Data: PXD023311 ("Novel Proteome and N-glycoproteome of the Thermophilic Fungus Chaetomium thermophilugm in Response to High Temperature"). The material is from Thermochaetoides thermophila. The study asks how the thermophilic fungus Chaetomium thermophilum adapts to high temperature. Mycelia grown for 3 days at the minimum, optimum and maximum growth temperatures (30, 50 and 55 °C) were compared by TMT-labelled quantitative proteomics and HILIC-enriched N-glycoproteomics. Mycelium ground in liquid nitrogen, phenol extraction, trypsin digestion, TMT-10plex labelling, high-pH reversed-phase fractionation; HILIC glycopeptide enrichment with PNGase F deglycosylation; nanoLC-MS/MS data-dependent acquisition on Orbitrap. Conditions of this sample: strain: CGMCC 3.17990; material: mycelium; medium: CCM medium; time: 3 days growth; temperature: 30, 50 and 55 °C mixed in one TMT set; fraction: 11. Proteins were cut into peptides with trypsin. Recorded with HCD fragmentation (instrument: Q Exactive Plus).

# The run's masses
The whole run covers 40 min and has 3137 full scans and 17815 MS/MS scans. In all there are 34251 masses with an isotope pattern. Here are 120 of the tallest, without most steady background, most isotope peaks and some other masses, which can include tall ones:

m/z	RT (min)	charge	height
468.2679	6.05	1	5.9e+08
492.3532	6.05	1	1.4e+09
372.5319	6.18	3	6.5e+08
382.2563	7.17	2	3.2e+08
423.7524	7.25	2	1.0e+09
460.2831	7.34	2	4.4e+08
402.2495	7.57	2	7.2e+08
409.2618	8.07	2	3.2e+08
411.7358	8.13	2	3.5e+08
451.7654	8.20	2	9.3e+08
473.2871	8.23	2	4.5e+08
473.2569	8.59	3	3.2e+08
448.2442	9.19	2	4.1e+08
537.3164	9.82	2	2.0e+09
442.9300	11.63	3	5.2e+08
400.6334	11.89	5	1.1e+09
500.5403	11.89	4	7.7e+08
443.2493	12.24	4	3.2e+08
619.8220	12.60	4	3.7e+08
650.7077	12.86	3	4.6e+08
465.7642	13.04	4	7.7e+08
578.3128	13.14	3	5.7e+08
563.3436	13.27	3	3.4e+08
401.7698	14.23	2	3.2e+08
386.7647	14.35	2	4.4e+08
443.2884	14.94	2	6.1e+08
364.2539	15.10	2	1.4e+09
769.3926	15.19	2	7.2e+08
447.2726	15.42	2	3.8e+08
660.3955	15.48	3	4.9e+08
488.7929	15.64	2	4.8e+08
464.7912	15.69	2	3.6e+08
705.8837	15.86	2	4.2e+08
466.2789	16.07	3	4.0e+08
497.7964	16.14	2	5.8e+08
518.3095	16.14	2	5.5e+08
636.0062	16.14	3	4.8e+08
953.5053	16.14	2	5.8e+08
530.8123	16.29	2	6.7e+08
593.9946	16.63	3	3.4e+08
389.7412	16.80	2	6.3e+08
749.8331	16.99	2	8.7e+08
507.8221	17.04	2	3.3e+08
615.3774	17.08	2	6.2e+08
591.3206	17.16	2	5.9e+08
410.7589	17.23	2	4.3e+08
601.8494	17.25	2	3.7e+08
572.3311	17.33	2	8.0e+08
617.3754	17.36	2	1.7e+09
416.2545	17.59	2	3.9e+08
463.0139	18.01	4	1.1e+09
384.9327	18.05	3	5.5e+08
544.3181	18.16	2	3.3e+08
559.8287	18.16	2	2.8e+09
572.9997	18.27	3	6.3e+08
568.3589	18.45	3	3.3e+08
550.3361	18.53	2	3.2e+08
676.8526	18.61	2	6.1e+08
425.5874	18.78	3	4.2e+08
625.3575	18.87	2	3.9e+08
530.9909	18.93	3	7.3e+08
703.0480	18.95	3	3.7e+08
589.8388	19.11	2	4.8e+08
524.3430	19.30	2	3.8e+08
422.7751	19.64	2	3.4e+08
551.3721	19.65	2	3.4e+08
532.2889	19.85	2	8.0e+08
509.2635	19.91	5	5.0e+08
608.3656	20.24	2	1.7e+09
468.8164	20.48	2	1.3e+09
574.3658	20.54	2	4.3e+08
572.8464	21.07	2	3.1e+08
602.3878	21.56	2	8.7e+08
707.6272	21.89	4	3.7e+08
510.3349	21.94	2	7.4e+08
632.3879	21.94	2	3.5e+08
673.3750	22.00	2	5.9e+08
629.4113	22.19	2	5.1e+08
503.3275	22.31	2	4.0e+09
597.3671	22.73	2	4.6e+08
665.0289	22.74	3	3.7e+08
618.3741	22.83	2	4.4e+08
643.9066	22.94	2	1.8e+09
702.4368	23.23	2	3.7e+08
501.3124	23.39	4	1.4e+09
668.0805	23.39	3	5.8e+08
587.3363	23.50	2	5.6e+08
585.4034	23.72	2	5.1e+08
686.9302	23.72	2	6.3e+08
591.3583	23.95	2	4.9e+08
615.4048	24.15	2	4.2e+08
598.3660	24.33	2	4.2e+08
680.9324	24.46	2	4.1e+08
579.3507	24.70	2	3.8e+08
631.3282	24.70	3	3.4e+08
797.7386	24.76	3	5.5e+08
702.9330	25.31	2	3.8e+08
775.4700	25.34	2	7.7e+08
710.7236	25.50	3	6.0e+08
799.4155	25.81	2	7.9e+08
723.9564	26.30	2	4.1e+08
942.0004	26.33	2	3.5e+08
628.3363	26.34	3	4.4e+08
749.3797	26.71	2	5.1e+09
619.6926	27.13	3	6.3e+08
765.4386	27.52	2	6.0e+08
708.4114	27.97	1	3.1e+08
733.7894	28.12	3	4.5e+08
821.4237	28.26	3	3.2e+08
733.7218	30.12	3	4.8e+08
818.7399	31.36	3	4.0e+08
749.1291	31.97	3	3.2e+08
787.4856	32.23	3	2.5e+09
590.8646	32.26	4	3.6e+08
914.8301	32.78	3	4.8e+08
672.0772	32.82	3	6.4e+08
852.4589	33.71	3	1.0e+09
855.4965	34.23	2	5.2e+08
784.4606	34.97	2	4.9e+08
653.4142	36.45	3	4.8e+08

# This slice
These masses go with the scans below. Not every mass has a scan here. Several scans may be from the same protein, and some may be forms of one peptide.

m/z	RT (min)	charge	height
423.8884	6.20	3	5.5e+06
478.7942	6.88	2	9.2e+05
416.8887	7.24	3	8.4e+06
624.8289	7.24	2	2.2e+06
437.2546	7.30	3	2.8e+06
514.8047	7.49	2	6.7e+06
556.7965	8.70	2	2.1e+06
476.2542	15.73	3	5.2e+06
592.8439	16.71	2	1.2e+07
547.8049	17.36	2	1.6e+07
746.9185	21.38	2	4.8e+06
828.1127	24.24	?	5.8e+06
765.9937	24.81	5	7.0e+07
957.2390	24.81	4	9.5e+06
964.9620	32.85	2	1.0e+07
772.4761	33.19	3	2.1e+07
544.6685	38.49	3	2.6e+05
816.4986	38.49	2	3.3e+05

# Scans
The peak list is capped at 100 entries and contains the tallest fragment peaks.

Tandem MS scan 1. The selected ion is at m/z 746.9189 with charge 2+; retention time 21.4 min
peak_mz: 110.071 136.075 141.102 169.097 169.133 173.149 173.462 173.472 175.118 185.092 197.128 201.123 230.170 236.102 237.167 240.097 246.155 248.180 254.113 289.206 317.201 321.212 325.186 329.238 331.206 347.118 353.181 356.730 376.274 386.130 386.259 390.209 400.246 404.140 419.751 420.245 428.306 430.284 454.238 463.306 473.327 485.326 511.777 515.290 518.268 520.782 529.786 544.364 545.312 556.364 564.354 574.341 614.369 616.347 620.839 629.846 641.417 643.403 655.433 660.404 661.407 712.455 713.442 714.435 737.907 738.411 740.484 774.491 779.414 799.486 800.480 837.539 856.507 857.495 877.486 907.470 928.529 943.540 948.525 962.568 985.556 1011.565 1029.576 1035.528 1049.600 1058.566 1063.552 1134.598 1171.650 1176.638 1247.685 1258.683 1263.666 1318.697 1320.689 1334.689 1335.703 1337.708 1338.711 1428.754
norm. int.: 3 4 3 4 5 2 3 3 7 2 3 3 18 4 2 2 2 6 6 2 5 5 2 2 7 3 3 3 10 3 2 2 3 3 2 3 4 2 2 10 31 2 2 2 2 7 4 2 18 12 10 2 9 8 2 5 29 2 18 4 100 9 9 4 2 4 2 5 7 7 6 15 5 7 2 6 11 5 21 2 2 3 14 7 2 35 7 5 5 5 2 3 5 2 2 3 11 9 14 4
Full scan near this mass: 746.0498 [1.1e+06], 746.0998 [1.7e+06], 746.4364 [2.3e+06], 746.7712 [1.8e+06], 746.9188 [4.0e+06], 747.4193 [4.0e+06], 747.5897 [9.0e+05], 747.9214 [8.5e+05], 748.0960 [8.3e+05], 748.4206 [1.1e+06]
Leading candidate: [TMT6plex]-SLN[Deamidated]AYQQVIAR (secure, 99%)
From: glutamine--fructose-6-phosphate transaminase (isomerizing) (CTHT_0003740, G0RZP9, Chaetomium thermophilum)
Assigned peaks:
- 175.118: y1 +R
- 246.155: y2 +A
- 877.486: y7
- 948.525: y8 +A
- 1063.552: y9 +N[Deamidated]
- 1176.638: y10 +L
- 317.201: b1 +[TMT6plex]-S
- 430.284: b2 +L
- 545.312: b3 +N[Deamidated]
- 616.347: b4 +A
- 779.414: b5 +Y
- 907.470: b6 +Q
- 1035.528: b7 +Q
- 1134.598: b8 +V
- 1247.685: b9 +I
- 289.206: a1
- 737.907: parent-H2O^2
- 738.411: parent-NH3^2
- 136.075: imm Y
- 230.170: whole tag

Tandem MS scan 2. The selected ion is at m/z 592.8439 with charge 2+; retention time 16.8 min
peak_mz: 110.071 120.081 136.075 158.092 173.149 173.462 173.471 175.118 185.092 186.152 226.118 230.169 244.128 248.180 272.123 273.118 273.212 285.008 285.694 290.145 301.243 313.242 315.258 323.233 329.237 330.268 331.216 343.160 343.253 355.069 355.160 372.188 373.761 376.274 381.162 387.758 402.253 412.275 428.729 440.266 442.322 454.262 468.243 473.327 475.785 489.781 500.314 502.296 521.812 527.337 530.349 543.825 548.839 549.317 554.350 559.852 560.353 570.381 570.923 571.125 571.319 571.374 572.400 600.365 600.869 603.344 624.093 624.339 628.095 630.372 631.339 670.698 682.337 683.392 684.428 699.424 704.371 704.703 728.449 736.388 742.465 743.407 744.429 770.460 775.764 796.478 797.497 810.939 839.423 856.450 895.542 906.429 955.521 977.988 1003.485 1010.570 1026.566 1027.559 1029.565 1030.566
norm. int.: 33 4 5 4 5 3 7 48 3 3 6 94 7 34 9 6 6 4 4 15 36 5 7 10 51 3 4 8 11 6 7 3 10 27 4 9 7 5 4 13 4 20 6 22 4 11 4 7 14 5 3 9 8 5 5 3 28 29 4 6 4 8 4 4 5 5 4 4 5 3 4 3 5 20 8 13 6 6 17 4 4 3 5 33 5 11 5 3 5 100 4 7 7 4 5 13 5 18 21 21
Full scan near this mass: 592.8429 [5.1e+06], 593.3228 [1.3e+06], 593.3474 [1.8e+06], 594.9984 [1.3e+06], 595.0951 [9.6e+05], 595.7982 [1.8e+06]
Leading candidate: [TMT6plex]-VPQEIVDR (secure, 99%)
From: Protein farnesyltransferase/geranylgeranyltransferase type-1 subunit alpha (CTHT_0065490, G0SG91, Chaetomium thermophilum)
Assigned peaks:
- 175.118: y1 +R
- 290.145: y2 +D
- 502.296: y4 +IV
- 631.339: y5 +E
- 856.450: y7 +PQ
- 428.729: y7^2
- 329.237: b1 +[TMT6plex]-V
- 554.350: b3 +PQ
- 683.392: b4 +E
- 796.478: b5 +I
- 895.542: b6 +V
- 1010.570: b7 +D
- 158.092: y1-NH3
- 273.118: y2-NH3
- 372.188: y3-NH3
- 839.423: y7-NH3
- 301.243: a1
- 355.160: int. PQE
- 468.243: int. PQEI
- 682.337: int. PQEIVD
- 230.169: whole tag

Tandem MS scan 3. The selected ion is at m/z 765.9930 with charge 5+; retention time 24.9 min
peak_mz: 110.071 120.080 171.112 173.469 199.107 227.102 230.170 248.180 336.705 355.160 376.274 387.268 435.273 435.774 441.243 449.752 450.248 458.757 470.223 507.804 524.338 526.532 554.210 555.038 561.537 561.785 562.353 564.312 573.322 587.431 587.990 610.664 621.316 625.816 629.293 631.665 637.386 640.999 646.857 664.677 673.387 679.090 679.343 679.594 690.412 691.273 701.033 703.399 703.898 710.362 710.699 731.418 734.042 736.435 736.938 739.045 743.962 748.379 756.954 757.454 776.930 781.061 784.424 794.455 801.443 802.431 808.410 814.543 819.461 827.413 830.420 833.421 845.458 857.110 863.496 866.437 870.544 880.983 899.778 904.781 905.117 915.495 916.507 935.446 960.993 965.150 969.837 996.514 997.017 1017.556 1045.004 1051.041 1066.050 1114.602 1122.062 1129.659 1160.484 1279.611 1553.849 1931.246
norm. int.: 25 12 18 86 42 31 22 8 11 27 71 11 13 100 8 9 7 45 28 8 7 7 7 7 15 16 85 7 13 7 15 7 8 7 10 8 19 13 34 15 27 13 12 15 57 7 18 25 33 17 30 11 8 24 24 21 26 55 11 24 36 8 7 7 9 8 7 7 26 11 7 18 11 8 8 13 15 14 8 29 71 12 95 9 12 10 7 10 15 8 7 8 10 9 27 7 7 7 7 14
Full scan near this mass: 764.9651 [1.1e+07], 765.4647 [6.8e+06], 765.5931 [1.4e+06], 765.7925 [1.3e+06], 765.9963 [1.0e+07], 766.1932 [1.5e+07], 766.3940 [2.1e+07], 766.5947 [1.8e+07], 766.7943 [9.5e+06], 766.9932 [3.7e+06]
Leading candidate: [TMT6plex]-K[TMT6plex]APN[Deamidated]GSMFLFHAC[Carbamidomethyl]AHNPTGVDPTPEQWK[TMT6plex] (secure, 98%)
From: Aspartate aminotransferase (CTHT_0000600, G0RYU4, Chaetomium thermophilum)
Assigned peaks:
- 376.274: y1 +K[TMT6plex]
- 562.353: y2 +W
- 690.412: y3 +Q
- 819.461: y4 +E
- 916.507: y5 +P
- 458.757: y5^2
- 1017.556: y6 +T
- 1114.602: y7 +P
- 587.431: b1 +[TMT6plex]-K[TMT6plex]
- 870.544: b4 +APN[Deamidated]
- 435.774: b4^2
- 507.804: b6^2 +GS
- 573.322: b7^2 +M
- 646.857: b8^2 +F
- 703.399: b9^2 +L
- 776.930: b10^2 +F
- 845.458: b11^2 +H
- 880.983: b12^2 +A
- 960.993: b13^2 +C[Carbamidomethyl]
- 640.999: b13^3
- 996.514: b14^2 +A
- 664.677: b14^3
- 710.362: b15^3 +H
- 1122.062: b16^2 +N
- 748.379: b16^3
- 833.421: b19^3 +PTG
- 866.437: b20^3 +V
- 904.781: b21^3 +D
- 673.387: y3-NH3
- 801.443: y4-H2O
- 802.431: y4-NH3
- 449.752: y5-H2O^2
- 450.248: y5-NH3^2
- 564.312: b7-H2O^2
- 171.112: int. PT-CO
- 199.107: int. PT
- 227.102: int. PE
- 355.160: int. PEQ
- 470.223: int. PTGVD
- 110.071: imm H
- 120.080: imm F
- 230.170: whole tag
- 703.898: b9^2+i
- 710.699: b15^3+i
- 905.117: b21^3+i
- 997.017: b14^2+i

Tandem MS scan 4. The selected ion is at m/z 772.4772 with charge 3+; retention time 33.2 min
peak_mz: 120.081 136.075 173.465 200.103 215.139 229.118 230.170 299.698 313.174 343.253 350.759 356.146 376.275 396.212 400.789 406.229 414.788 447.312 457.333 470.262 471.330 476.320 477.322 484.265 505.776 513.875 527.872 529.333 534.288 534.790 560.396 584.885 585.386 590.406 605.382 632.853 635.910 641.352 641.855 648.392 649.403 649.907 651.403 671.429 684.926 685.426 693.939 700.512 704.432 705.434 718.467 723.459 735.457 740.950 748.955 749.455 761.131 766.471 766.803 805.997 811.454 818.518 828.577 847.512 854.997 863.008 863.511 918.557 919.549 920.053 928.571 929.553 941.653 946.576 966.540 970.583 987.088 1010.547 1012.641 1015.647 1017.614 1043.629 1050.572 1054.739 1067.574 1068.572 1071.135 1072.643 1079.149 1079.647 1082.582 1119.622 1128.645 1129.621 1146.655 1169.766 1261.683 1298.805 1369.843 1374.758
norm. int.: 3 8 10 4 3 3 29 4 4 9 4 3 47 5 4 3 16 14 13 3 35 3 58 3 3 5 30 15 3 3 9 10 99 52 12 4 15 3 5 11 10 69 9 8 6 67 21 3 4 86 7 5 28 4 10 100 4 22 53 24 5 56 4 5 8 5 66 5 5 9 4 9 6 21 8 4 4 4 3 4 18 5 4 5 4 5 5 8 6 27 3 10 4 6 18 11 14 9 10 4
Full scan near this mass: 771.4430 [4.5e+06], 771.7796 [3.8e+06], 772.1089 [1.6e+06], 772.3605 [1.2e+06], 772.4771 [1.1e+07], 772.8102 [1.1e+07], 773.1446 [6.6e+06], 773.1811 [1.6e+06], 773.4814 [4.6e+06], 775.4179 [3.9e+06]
Leading candidate: [TMT6plex]-LK[TMT6plex]QLIDEAQLDLTK[TMT6plex] (secure, 99%)
From: glutamine--fructose-6-phosphate transaminase (isomerizing) (CTHT_0003740, G0RZP9, Chaetomium thermophilum)
Assigned peaks:
- 376.275: y1 +K[TMT6plex]
- 477.322: y2 +T
- 590.406: y3 +L
- 705.434: y4 +D
- 818.518: y5 +L
- 946.576: y6 +Q
- 1017.614: y7 +A
- 1146.655: y8 +E
- 1261.683: y9 +D
- 1374.758: y10 +I
- 987.088: y13^2 +K[TMT6plex]QL
- 343.253: b1 +[TMT6plex]-L
- 700.512: b2 +K[TMT6plex]
- 350.759: b2^2
- 828.577: b3 +Q
- 414.788: b3^2
- 941.653: b4 +L
- 471.330: b4^2
- 1054.739: b5 +I
- 527.872: b5^2
- 1169.766: b6 +D
- 585.386: b6^2
- 1298.805: b7 +E
- 649.907: b7^2
- 1369.843: b8 +A
- 685.426: b8^2
- 749.455: b9^2 +Q
- 805.997: b10^2 +L
- 863.511: b11^2 +D
- 920.053: b12^2 +L
- 970.583: b13^2 +T
- 928.571: y6-H2O
- 929.553: y6-NH3
- 1128.645: y8-H2O
- 1129.621: y8-NH3
- 854.997: b11-NH3^2
- 766.471: parent-H2O^3
- 766.803: parent-NH3^3
- 200.103: int. AQ
- 215.139: int. LT
- 229.118: int. ID
- 470.262: int. QLID
- 230.170: whole tag
Another precursor seems to contribute: [TMT6plex]-LWPPNETITLAELQTK[TMT6plex] [z=3] - b2 529.333, y3 605.382, y4 718.467, y5 847.512, b7 1067.574

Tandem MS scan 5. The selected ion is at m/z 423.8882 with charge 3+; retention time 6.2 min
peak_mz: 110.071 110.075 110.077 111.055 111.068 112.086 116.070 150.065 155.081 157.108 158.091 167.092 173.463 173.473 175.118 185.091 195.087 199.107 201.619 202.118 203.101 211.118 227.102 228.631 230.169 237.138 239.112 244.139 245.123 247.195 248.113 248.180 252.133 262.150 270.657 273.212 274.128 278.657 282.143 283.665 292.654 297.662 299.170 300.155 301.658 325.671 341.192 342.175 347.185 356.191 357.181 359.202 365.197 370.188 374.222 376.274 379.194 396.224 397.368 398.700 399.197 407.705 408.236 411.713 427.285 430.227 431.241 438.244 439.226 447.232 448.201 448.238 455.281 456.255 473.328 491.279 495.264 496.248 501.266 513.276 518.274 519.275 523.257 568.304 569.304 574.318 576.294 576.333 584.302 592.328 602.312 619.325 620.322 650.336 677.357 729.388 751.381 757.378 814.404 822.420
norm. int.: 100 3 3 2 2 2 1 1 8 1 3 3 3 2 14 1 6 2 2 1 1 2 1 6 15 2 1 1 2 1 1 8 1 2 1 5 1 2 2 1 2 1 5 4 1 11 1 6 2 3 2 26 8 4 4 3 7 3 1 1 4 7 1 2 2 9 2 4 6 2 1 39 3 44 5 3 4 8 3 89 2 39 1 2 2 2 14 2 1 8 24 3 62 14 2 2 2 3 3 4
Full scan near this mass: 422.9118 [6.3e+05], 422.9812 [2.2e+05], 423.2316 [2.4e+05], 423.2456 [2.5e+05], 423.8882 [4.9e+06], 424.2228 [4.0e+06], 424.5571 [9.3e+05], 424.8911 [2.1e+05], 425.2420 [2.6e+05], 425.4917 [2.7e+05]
Leading candidate: [TMT6plex]-W[Dioxidation]ATHGPPSR (probable, 90%)
From: glutamine--fructose-6-phosphate transaminase (isomerizing) (CTHT_0003740, G0RZP9, Chaetomium thermophilum)
Assigned peaks:
- 175.118: y1 +R
- 262.150: y2 +S
- 359.202: y3 +P
- 456.255: y4 +P
- 228.631: y4^2
- 513.276: y5 +G
- 650.336: y6 +H
- 325.671: y6^2
- 751.381: y7 +T
- 822.420: y8 +A
- 411.713: y8^2
- 448.238: b1 +[TMT6plex]-W[Dioxidation]
- 519.275: b2 +A
- 620.322: b3 +T
- 757.378: b4 +H
- 379.194: b4^2
- 814.404: b5 +G
- 407.705: b5^2
- 157.108: y1-H2O
- 158.091: y1-NH3
- 244.139: y2-H2O
- 245.123: y2-NH3
- 341.192: y3-H2O
- 342.175: y3-NH3
- 438.244: y4-H2O
- 439.226: y4-NH3
- 495.264: y5-H2O
- 496.248: y5-NH3
- 501.266: b2-H2O
- 602.312: b3-H2O
- 370.188: b4-H2O^2
- 398.700: b5-H2O^2
- 491.279: a2
- 592.328: a3
- 729.388: a4
- 155.081: int. GP
- 167.092: int. HG-CO
- 185.091: int. PS
- 195.087: int. HG
- 211.118: int. TH-CO
- 239.112: int. TH
- 252.133: int. GPP
- 282.143: int. PPS
- 110.071: imm H
- 112.086: imm R-NH3
- 230.169: whole tag

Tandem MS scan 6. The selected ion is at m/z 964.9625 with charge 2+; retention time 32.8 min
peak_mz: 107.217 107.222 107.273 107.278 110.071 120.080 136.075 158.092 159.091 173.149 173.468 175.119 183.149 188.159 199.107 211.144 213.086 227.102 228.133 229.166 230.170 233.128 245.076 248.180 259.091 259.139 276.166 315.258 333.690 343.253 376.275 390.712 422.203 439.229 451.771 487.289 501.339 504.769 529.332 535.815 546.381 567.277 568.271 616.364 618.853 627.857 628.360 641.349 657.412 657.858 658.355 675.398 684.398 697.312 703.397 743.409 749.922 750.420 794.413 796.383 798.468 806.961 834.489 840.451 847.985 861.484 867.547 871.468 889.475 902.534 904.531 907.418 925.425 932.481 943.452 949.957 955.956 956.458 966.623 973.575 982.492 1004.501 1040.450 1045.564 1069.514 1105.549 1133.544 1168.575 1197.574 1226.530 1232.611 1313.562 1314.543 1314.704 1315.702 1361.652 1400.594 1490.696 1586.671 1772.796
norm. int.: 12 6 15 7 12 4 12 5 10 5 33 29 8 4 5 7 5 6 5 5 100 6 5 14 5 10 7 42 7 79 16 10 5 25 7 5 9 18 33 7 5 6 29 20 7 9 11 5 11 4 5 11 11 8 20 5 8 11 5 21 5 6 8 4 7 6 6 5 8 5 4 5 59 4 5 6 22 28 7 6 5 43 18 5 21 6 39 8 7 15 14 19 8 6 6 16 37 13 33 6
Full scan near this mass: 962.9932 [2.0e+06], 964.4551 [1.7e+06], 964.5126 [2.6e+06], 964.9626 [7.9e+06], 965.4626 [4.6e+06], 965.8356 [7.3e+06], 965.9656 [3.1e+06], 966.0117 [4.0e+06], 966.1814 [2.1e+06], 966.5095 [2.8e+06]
Leading candidate: [TMT6plex]-LWSSWDEVEEYTR (secure, 99%)
From: Mitochondrial GTPase 2-like protein (CTHT_0030040, G0S8I8, Chaetomium thermophilum)
Assigned peaks:
- 175.119: y1 +R
- 276.166: y2 +T
- 439.229: y3 +Y
- 568.271: y4 +E
- 697.312: y5 +E
- 796.383: y6 +V
- 925.425: y7 +E
- 1040.450: y8 +D
- 1226.530: y9 +W
- 1313.562: y10 +S
- 1400.594: y11 +S
- 1586.671: y12 +W
- 343.253: b1 +[TMT6plex]-L
- 529.332: b2 +W
- 616.364: b3 +S
- 703.397: b4 +S
- 889.475: b5 +W
- 1004.501: b6 +D
- 1133.544: b7 +E
- 1232.611: b8 +V
- 1361.652: b9 +E
- 1490.696: b10 +E
- 158.092: y1-NH3
- 259.139: y2-NH3
- 422.203: y3-NH3
- 907.418: y7-H2O
- 871.468: b5-H2O
- 315.258: a1
- 501.339: a2
- 675.398: a4
- 861.484: a5
- 1105.549: a7
- 955.956: parent-H2O^2
- 956.458: parent-NH3^2
- 245.076: int. DE
- 259.091: int. EE
- 136.075: imm Y
- 159.091: imm W
- 230.170: whole tag

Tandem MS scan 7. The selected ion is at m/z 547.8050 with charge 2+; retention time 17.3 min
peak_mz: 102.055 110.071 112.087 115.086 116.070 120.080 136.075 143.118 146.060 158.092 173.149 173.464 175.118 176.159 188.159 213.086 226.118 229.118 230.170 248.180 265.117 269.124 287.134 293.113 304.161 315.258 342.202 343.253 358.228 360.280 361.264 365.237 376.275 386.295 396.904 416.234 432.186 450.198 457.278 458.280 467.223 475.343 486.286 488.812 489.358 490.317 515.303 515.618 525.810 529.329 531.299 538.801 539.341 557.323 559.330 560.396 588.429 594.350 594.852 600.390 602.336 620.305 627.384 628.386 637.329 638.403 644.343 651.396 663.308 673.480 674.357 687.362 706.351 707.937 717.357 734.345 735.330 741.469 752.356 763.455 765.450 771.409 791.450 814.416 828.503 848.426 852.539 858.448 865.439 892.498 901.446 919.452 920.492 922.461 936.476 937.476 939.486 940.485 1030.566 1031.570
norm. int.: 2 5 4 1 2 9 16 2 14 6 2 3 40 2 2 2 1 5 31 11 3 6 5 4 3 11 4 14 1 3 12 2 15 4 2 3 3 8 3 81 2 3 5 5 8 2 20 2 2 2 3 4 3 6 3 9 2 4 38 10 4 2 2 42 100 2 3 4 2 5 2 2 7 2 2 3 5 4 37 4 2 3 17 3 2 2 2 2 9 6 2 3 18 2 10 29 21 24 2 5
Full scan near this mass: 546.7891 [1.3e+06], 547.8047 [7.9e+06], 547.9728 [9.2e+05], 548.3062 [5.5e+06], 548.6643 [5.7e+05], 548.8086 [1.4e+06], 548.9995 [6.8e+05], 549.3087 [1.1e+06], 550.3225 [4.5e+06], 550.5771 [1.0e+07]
Leading candidate: [TMT6plex]-LN[Deamidated]GIYER (secure, 99%)
From: Glutathione reductase (CTHT_0001910, G0RZ70, Chaetomium thermophilum)
Assigned peaks:
- 175.118: y1 +R
- 304.161: y2 +E
- 467.223: y3 +Y
- 637.329: y5 +GI
- 752.356: y6 +N[Deamidated]
- 343.253: b1 +[TMT6plex]-L
- 458.280: b2 +N[Deamidated]
- 515.303: b3 +G
- 628.386: b4 +I
- 791.450: b5 +Y
- 920.492: b6 +E
- 158.092: y1-NH3
- 287.134: y2-NH3
- 450.198: y3-NH3
- 620.305: y5-NH3
- 734.345: y6-H2O
- 735.330: y6-NH3
- 315.258: a1
- 600.390: a4
- 763.455: a5
- 892.498: a6
- 538.801: parent-H2O^2
- 265.117: int. YE-CO
- 293.113: int. YE
- 102.055: imm E
- 112.087: imm R-NH3
- 136.075: imm Y
- 230.170: whole tag

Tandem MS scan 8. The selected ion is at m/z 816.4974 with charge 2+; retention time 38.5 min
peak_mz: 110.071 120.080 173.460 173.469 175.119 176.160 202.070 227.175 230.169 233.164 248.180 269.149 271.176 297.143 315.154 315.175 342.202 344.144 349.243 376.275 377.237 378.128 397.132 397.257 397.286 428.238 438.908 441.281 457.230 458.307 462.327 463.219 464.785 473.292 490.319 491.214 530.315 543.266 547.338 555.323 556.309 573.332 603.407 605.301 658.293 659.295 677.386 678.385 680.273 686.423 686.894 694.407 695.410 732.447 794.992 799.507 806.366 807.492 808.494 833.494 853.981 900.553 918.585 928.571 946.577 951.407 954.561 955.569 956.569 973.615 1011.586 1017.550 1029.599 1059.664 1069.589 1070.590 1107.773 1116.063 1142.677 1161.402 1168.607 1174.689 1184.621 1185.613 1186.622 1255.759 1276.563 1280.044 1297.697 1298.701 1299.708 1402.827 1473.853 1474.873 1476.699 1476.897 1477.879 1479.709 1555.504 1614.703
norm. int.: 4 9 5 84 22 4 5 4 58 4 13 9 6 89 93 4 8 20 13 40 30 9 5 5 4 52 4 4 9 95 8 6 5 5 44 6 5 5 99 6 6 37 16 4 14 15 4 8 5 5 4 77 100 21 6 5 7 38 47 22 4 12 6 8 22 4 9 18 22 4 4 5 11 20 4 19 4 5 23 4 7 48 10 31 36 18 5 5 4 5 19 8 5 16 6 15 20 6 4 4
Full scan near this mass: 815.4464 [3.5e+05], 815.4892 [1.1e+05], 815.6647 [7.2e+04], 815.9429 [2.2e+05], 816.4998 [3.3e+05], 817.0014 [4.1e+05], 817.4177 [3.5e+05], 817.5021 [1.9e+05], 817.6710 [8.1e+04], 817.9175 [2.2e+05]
Leading candidate: [TMT6plex]-FIIETLIN[Deamidated]GLLR (secure, 99%)
From: glutamine--fructose-6-phosphate transaminase (isomerizing) (CTHT_0003740, G0RZP9, Chaetomium thermophilum)
Assigned peaks:
- 175.119: y1 +R
- 458.307: y4 +GLL
- 573.332: y5 +N[Deamidated]
- 686.423: y6 +I
- 799.507: y7 +L
- 900.553: y8 +T
- 1029.599: y9 +E
- 1142.677: y10 +I
- 1255.759: y11 +I
- 377.237: b1 +[TMT6plex]-F
- 490.319: b2 +I
- 603.407: b3 +I
- 732.447: b4 +E
- 833.494: b5 +T
- 946.577: b6 +L
- 1059.664: b7 +I
- 1174.689: b8 +N[Deamidated]
- 271.176: y2-NH3
- 441.281: y4-NH3
- 556.309: y5-NH3
- 1011.586: y9-H2O
- 928.571: b6-H2O
- 349.243: a1
- 462.327: a2
- 918.585: a6
- 807.492: parent-H2O^2
- 342.202: int. LIN[Deamidated]
- 120.080: imm F
- 230.169: whole tag

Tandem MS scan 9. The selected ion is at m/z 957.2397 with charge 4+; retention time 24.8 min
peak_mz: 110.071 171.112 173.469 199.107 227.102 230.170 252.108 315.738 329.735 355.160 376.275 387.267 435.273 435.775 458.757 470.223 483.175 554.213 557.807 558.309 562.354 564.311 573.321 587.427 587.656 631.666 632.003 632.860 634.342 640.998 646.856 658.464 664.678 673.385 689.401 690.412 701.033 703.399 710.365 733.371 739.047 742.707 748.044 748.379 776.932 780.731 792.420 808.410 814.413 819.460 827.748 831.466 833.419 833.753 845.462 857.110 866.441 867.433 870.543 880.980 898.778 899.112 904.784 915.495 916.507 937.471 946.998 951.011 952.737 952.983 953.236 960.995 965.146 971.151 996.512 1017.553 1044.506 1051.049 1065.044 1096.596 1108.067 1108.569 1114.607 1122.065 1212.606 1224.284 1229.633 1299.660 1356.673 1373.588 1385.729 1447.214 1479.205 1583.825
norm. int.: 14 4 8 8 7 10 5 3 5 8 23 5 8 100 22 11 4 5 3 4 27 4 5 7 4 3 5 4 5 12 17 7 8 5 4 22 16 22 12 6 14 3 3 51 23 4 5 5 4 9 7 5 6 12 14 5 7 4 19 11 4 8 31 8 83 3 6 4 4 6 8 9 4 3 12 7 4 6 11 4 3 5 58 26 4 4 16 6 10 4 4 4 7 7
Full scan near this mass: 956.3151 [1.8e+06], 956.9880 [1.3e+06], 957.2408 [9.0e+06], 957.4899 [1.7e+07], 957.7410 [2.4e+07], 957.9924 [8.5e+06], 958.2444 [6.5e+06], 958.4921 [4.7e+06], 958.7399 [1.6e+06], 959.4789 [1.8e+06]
Same neutral mass as scan 3, at another charge and at about the same time. Shared peaks include scan 3's y1, y2, y3, y4, y5, y5^2, y6 and y7.
Leading candidate: [TMT6plex]-K[TMT6plex]APN[Deamidated]GSMFLFHAC[Carbamidomethyl]AHNPTGVDPTPEQWK[TMT6plex] (secure, 98%)
From: Aspartate aminotransferase (CTHT_0000600, G0RYU4, Chaetomium thermophilum)
Assigned peaks:
- 376.275: y1 +K[TMT6plex]
- 562.354: y2 +W
- 690.412: y3 +Q
- 819.460: y4 +E
- 916.507: y5 +P
- 458.757: y5^2
- 1017.553: y6 +T
- 1114.607: y7 +P
- 557.807: y7^2
- 1229.633: y8 +D
- 1385.729: y10 +GV
- 1583.825: y12 +PT
- 792.420: y12^2
- 587.427: b1 +[TMT6plex]-K[TMT6plex]
- 658.464: b2 +A
- 329.735: b2^2
- 870.543: b4 +PN[Deamidated]
- 435.775: b4^2
- 573.321: b7^2 +GSM
- 646.856: b8^2 +F
- 703.399: b9^2 +L
- 776.932: b10^2 +F
- 845.462: b11^2 +H
- 880.980: b12^2 +A
- 587.656: b12^3
- 960.995: b13^2 +C[Carbamidomethyl]
- 640.998: b13^3
- 996.512: b14^2 +A
- 664.678: b14^3
- 1065.044: b15^2 +H
- 710.365: b15^3
- 1122.065: b16^2 +N
- 748.379: b16^3
- 780.731: b17^3 +P
- 814.413: b18^3 +T
- 833.419: b19^3 +G
- 866.441: b20^3 +V
- 1356.673: b21^2 +D
- 904.784: b21^3
- 673.385: y3-NH3
- 1096.596: y7-H2O
- 1212.606: y8-NH3
- 564.311: b7-H2O^2
- 1447.214: b23-NH3^2
- 952.737: parent-H2O^4
- 952.983: parent-NH3^4
- 171.112: int. PT-CO
- 199.107: int. PT
- 227.102: int. PE
- 252.108: int. HN
- 355.160: int. PEQ
- 470.223: int. PTGVD
- 483.175: int. C[Carbamidomethyl]AHN
- 110.071: imm H
- 230.170: whole tag
- 558.309: y7^2+i
- 833.753: b19^3+i
- 953.236: parent-NH3^4+i

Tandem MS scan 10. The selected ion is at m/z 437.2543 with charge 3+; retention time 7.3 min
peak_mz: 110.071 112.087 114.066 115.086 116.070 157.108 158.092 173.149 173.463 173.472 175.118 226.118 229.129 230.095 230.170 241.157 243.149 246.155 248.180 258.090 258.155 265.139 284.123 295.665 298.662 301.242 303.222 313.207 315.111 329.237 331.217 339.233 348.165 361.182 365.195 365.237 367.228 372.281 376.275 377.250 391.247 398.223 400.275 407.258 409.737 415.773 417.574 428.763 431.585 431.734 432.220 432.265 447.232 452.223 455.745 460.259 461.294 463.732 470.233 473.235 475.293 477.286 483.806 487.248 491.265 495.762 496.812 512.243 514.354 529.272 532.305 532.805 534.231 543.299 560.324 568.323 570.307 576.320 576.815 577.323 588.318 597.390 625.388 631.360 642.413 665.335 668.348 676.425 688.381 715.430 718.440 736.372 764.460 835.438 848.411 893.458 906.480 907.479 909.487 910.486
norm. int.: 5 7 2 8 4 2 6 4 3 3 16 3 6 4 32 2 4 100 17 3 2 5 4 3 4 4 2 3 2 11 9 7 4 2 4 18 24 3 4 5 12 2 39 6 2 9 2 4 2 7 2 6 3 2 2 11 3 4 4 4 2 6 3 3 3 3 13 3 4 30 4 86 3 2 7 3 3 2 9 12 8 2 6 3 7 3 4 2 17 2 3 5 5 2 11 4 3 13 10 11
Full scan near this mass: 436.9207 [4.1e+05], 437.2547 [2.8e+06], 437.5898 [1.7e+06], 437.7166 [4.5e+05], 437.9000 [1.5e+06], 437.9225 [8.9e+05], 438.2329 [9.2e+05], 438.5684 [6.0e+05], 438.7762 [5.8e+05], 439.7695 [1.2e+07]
Leading candidate: [TMT6plex]-VAPQRPADAR (secure, 99%)
From: Uncharacterized protein (CTHT_0006150, G0RYC0, Chaetomium thermophilum)
Assigned peaks:
- 175.118: y1 +R
- 246.155: y2 +A
- 361.182: y3 +D
- 432.220: y4 +A
- 529.272: y5 +P
- 265.139: y5^2
- 910.486: y8 +PQR
- 455.745: y8^2
- 491.265: y9^2 +A
- 329.237: b1 +[TMT6plex]-V
- 400.275: b2 +A
- 625.388: b4 +PQ
- 391.247: b5^2 +R
- 475.293: b7^2 +PA
- 532.805: b8^2 +D
- 568.323: b9^2 +A
- 157.108: y1-H2O
- 158.092: y1-NH3
- 229.129: y2-NH3
- 512.243: y5-NH3
- 668.348: y6-NH3
- 893.458: y8-NH3
- 447.232: y8-NH3^2
- 764.460: b5-NH3
- 301.242: a1
- 372.281: a2
- 597.390: a4
- 226.118: int. PQ
- 284.123: int. PAD
- 665.335: int. PQRPAD
- 112.087: imm R-NH3
- 230.170: whole tag

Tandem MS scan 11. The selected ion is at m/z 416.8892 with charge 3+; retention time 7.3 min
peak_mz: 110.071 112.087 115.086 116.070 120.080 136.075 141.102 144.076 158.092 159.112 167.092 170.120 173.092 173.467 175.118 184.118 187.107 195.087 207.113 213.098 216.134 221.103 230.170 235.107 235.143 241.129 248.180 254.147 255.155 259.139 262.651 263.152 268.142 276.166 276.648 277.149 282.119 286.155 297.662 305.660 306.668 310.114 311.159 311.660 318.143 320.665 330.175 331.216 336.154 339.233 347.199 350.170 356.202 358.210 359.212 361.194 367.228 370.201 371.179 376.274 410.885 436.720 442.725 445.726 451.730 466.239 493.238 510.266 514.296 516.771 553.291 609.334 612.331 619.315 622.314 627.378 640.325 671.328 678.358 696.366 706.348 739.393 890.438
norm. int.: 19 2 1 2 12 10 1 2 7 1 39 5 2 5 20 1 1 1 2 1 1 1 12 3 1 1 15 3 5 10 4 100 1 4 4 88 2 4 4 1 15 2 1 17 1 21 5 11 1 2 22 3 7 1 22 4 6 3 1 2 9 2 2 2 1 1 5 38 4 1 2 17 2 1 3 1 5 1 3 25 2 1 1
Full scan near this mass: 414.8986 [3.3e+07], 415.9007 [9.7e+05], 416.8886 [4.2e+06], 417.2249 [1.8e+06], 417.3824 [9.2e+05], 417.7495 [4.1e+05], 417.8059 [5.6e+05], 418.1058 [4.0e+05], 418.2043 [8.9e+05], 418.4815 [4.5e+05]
Leading candidate: [TMT6plex]-EH[Carbamidomethyl]SVYATR (probable, 90%)
From: Aspartate aminotransferase (CTHT_0000600, G0RYU4, Chaetomium thermophilum)
Assigned peaks:
- 175.118: y1 +R
- 276.166: y2 +T
- 347.199: y3 +A
- 510.266: y4 +Y
- 609.334: y5 +V
- 696.366: y6 +S
- 890.438: y7 +H[Carbamidomethyl]
- 445.726: y7^2
- 359.212: b1 +[TMT6plex]-E
- 553.291: b2 +H[Carbamidomethyl]
- 277.149: b2^2
- 640.325: b3 +S
- 320.665: b3^2
- 739.393: b4 +V
- 370.201: b4^2
- 451.730: b5^2 +Y
- 158.092: y1-NH3
- 259.139: y2-NH3
- 330.175: y3-NH3
- 493.238: y4-NH3
- 678.358: y6-H2O
- 436.720: y7-H2O^2
- 268.142: b2-H2O^2
- 622.314: b3-H2O
- 311.660: b3-H2O^2
- 361.194: b4-H2O^2
- 442.725: b5-H2O^2
- 331.216: a1
- 612.331: a3
- 410.885: parent-H2O^3
- 159.112: int. SV-CO
- 173.092: int. AT
- 187.107: int. SV
- 207.113: int. YA-CO
- 235.107: int. YA
- 282.119: int. H[Carbamidomethyl]S
- 318.143: int. YAT-H2O
- 336.154: int. YAT
- 350.170: int. SVY
- 110.071: imm H
- 112.087: imm R-NH3
- 136.075: imm Y
- 230.170: whole tag

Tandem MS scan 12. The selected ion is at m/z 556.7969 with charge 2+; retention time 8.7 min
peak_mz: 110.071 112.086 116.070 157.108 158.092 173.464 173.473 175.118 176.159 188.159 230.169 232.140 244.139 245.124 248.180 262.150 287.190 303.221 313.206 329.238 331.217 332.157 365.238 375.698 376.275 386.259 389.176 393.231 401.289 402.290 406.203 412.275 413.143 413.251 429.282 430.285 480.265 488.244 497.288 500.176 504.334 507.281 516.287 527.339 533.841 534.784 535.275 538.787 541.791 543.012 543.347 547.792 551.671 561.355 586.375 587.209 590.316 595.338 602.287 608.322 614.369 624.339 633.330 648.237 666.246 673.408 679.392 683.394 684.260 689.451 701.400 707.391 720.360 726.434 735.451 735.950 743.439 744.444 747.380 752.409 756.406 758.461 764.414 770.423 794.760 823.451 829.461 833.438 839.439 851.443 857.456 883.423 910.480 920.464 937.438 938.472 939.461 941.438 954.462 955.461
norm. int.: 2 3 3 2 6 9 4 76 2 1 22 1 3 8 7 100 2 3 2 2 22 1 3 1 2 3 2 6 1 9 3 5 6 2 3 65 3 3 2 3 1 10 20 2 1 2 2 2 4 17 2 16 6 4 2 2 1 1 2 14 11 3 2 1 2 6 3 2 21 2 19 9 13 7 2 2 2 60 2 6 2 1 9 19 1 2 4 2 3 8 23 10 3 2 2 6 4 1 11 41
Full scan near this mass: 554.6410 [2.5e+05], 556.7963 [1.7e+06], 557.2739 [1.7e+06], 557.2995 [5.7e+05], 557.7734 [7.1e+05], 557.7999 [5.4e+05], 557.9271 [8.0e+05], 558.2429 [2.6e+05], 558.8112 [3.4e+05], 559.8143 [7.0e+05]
Leading candidate: [TMT6plex]-YSQVGSSR (secure, 99%)
From: Uncharacterized protein (CTHT_0048270, G0SAY8, Chaetomium thermophilum)
Assigned peaks:
- 175.118: y1 +R
- 262.150: y2 +S
- 406.203: y4 +GS
- 633.330: y6 +QV
- 720.360: y7 +S
- 393.231: b1 +[TMT6plex]-Y
- 480.265: b2 +S
- 608.322: b3 +Q
- 707.391: b4 +V
- 764.414: b5 +G
- 851.443: b6 +S
- 938.472: b7 +S
- 157.108: y1-H2O
- 158.092: y1-NH3
- 244.139: y2-H2O
- 245.124: y2-NH3
- 332.157: y3-NH3
- 389.176: y4-NH3
- 488.244: y5-NH3
- 590.316: b3-H2O
- 747.380: b5-NH3
- 833.438: b6-H2O
- 920.464: b7-H2O
- 365.238: a1
- 679.392: a4
- 823.451: a6
- 910.480: a7
- 547.792: parent-H2O^2
- 112.086: imm R-NH3
- 230.169: whole tag

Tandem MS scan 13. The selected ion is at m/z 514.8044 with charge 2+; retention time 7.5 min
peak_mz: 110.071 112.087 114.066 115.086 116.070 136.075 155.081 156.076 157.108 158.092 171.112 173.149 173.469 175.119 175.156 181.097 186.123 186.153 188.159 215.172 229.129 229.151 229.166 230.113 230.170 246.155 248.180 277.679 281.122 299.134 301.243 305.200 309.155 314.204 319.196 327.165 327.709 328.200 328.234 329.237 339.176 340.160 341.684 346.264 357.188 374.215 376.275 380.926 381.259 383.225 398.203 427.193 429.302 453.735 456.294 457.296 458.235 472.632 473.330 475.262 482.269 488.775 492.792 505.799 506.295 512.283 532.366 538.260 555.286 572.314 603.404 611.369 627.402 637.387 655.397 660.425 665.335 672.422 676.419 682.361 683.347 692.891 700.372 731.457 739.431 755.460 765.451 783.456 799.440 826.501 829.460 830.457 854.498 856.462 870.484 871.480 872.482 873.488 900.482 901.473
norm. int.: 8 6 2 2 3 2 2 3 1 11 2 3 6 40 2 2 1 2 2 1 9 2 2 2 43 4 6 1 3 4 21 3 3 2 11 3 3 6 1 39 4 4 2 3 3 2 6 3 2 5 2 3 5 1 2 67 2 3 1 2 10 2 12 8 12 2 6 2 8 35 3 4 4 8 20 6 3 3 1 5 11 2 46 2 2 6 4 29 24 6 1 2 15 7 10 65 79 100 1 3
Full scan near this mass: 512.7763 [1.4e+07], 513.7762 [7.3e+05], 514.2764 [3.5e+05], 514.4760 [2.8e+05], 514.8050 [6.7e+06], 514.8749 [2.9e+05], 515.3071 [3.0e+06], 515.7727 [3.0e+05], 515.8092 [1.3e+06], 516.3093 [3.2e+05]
Leading candidate: [TMT6plex]-VQPTQAR (secure, 99%)
From: Mitochondrial GTPase 2-like protein (CTHT_0030040, G0S8I8, Chaetomium thermophilum)
Assigned peaks:
- 175.119: y1 +R
- 246.155: y2 +A
- 374.215: y3 +Q
- 475.262: y4 +T
- 572.314: y5 +P
- 700.372: y6 +Q
- 329.237: b1 +[TMT6plex]-V
- 457.296: b2 +Q
- 655.397: b4 +PT
- 783.456: b5 +Q
- 854.498: b6 +A
- 157.108: y1-H2O
- 158.092: y1-NH3
- 229.129: y2-NH3
- 357.188: y3-NH3
- 458.235: y4-NH3
- 555.286: y5-NH3
- 682.361: y6-H2O
- 683.347: y6-NH3
- 341.684: y6-H2O^2
- 637.387: b4-H2O
- 765.451: b5-H2O
- 301.243: a1
- 429.302: a2
- 627.402: a4
- 755.460: a5
- 826.501: a6
- 505.799: parent-H2O^2
- 506.295: parent-NH3^2
- 230.113: int. TQ
- 309.155: int. QPT-H2O
- 327.165: int. QPT
- 398.203: int. PTQA
- 112.087: imm R-NH3
- 230.170: whole tag

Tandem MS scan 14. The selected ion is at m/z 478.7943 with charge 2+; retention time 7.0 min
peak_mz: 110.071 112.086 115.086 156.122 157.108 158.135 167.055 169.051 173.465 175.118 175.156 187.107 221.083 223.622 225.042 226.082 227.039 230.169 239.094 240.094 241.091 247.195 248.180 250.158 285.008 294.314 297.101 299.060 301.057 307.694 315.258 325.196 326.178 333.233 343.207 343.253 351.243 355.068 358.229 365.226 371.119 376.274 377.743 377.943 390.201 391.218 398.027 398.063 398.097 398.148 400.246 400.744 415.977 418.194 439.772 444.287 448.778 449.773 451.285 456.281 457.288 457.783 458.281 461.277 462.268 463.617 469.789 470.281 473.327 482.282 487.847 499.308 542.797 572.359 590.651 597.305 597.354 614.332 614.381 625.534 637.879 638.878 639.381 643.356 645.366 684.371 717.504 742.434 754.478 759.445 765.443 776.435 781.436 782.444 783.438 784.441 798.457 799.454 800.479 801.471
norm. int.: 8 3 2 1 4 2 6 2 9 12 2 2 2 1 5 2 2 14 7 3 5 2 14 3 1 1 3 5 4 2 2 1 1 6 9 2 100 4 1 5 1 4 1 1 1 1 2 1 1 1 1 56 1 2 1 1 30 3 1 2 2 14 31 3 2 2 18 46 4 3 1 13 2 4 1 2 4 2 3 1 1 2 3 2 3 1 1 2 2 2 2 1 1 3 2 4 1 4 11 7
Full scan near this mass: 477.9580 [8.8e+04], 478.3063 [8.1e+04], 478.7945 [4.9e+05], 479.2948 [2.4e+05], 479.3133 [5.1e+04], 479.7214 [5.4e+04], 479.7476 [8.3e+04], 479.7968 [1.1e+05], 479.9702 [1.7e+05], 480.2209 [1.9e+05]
Leading candidate: no reliable match

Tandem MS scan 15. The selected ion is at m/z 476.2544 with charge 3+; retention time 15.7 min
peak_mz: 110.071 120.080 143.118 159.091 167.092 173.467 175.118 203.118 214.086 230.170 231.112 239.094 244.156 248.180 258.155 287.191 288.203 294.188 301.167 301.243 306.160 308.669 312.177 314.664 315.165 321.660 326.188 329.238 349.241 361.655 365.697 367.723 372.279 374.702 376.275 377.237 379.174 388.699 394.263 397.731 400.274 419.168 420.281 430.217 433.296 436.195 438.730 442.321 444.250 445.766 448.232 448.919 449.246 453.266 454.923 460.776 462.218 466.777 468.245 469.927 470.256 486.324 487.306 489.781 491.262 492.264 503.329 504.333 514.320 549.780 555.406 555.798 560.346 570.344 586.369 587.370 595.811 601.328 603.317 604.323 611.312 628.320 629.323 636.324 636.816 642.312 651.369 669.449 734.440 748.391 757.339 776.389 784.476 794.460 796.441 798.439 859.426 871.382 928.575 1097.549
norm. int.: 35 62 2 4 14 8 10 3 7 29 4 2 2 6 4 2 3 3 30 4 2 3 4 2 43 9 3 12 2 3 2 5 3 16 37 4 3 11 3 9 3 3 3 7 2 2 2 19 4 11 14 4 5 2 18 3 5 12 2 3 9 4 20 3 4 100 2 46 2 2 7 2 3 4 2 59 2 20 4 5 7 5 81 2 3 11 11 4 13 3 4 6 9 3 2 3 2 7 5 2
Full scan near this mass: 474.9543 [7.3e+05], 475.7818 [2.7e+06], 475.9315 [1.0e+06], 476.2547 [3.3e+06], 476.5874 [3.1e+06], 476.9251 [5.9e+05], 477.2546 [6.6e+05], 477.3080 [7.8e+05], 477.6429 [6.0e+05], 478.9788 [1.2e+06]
Leading candidate: [TMT6plex]-FDHFM[Oxidation]QK[TMT6plex] (secure, 99%)
From: glutamine--fructose-6-phosphate transaminase (isomerizing) (CTHT_0003740, G0RZP9, Chaetomium thermophilum)
Assigned peaks:
- 376.275: y1 +K[TMT6plex]
- 504.333: y2 +Q
- 651.369: y3 +M[Oxidation]
- 326.188: y3^2
- 798.439: y4 +F
- 377.237: b1 +[TMT6plex]-F
- 492.264: b2 +D
- 629.323: b3 +H
- 315.165: b3^2
- 776.389: b4 +F
- 388.699: b4^2
- 462.218: b5^2 +M[Oxidation]
- 486.324: y2-H2O
- 487.306: y2-NH3
- 244.156: y2-NH3^2
- 587.370: y3-CH4SO
- 294.188: y3-CH4SO^2
- 734.440: y4-CH4SO
- 611.312: b3-H2O
- 306.160: b3-H2O^2
- 859.426: b5-CH4SO
- 349.241: a1
- 601.328: a3
- 748.391: a4
- 454.923: parent-CH4SO^3
- 470.256: parent-H2O^3
- 110.071: imm H
- 120.080: imm F
- 230.170: whole tag

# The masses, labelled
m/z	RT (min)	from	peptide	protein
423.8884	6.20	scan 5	[TMT6plex]-W[Dioxidation]ATHGPPSR	glutamine--fructose-6-phosphate transaminase (isomerizing) (G0RZP9)
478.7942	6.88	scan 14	no label	-
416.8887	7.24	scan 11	[TMT6plex]-EH[Carbamidomethyl]SVYATR	Aspartate aminotransferase (G0RYU4)
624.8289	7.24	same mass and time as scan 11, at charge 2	[TMT6plex]-EH[Carbamidomethyl]SVYATR	Aspartate aminotransferase (G0RYU4)
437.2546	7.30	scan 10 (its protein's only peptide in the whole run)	[TMT6plex]-VAPQRPADAR	Uncharacterized protein (G0RYC0) (rests on one peptide)
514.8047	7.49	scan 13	[TMT6plex]-VQPTQAR	Mitochondrial GTPase 2-like protein (G0S8I8)
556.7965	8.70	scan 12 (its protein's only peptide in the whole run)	[TMT6plex]-YSQVGSSR	Uncharacterized protein (G0SAY8) (rests on one peptide)
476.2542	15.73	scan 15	[TMT6plex]-FDHFM[Oxidation]QK[TMT6plex]	glutamine--fructose-6-phosphate transaminase (isomerizing) (G0RZP9)
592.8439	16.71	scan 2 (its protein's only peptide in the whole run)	[TMT6plex]-VPQEIVDR	Protein farnesyltransferase/geranylgeranyltransferase type-1 subunit alpha (G0SG91) (rests on one peptide)
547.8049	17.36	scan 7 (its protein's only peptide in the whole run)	[TMT6plex]-LN[Deamidated]GIYER	Glutathione reductase (G0RZ70) (rests on one peptide)
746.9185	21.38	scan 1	[TMT6plex]-SLN[Deamidated]AYQQVIAR	glutamine--fructose-6-phosphate transaminase (isomerizing) (G0RZP9)
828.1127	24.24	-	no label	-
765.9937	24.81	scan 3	[TMT6plex]-K[TMT6plex]APN[Deamidated]GSMFLFHAC[Carbamidomethyl]AHNPTGVDPTPEQWK[TMT6plex]	Aspartate aminotransferase (G0RYU4)
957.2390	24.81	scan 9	[TMT6plex]-K[TMT6plex]APN[Deamidated]GSMFLFHAC[Carbamidomethyl]AHNPTGVDPTPEQWK[TMT6plex]	Aspartate aminotransferase (G0RYU4)
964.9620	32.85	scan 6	[TMT6plex]-LWSSWDEVEEYTR	Mitochondrial GTPase 2-like protein (G0S8I8)
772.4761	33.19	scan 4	[TMT6plex]-LK[TMT6plex]QLIDEAQLDLTK[TMT6plex]	glutamine--fructose-6-phosphate transaminase (isomerizing) (G0RZP9)
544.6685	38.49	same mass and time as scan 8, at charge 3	[TMT6plex]-FIIETLIN[Deamidated]GLLR	glutamine--fructose-6-phosphate transaminase (isomerizing) (G0RZP9)
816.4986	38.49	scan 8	[TMT6plex]-FIIETLIN[Deamidated]GLLR	glutamine--fructose-6-phosphate transaminase (isomerizing) (G0RZP9)

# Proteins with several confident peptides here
- Scans 1, 4, 5, 8 and 15: 5 peptides of glutamine--fructose-6-phosphate transaminase (isomerizing) (CTHT_0003740, G0RZP9, Chaetomium thermophilum). These scans cover residues 67-78, 111-124, 137-145, 391-397 and 673-683 of its 752 residues.
- Scans 3, 9 and 11: 2 peptides of Aspartate aminotransferase (CTHT_0000600, G0RYU4, Chaetomium thermophilum). These scans cover residues 191-218 and 388-395 of its 421 residues.
- Scans 6 and 13: 2 peptides of Mitochondrial GTPase 2-like protein (CTHT_0030040, G0S8I8, Chaetomium thermophilum). These scans cover residues 963-975 and 1041-1047 of its 1423 residues.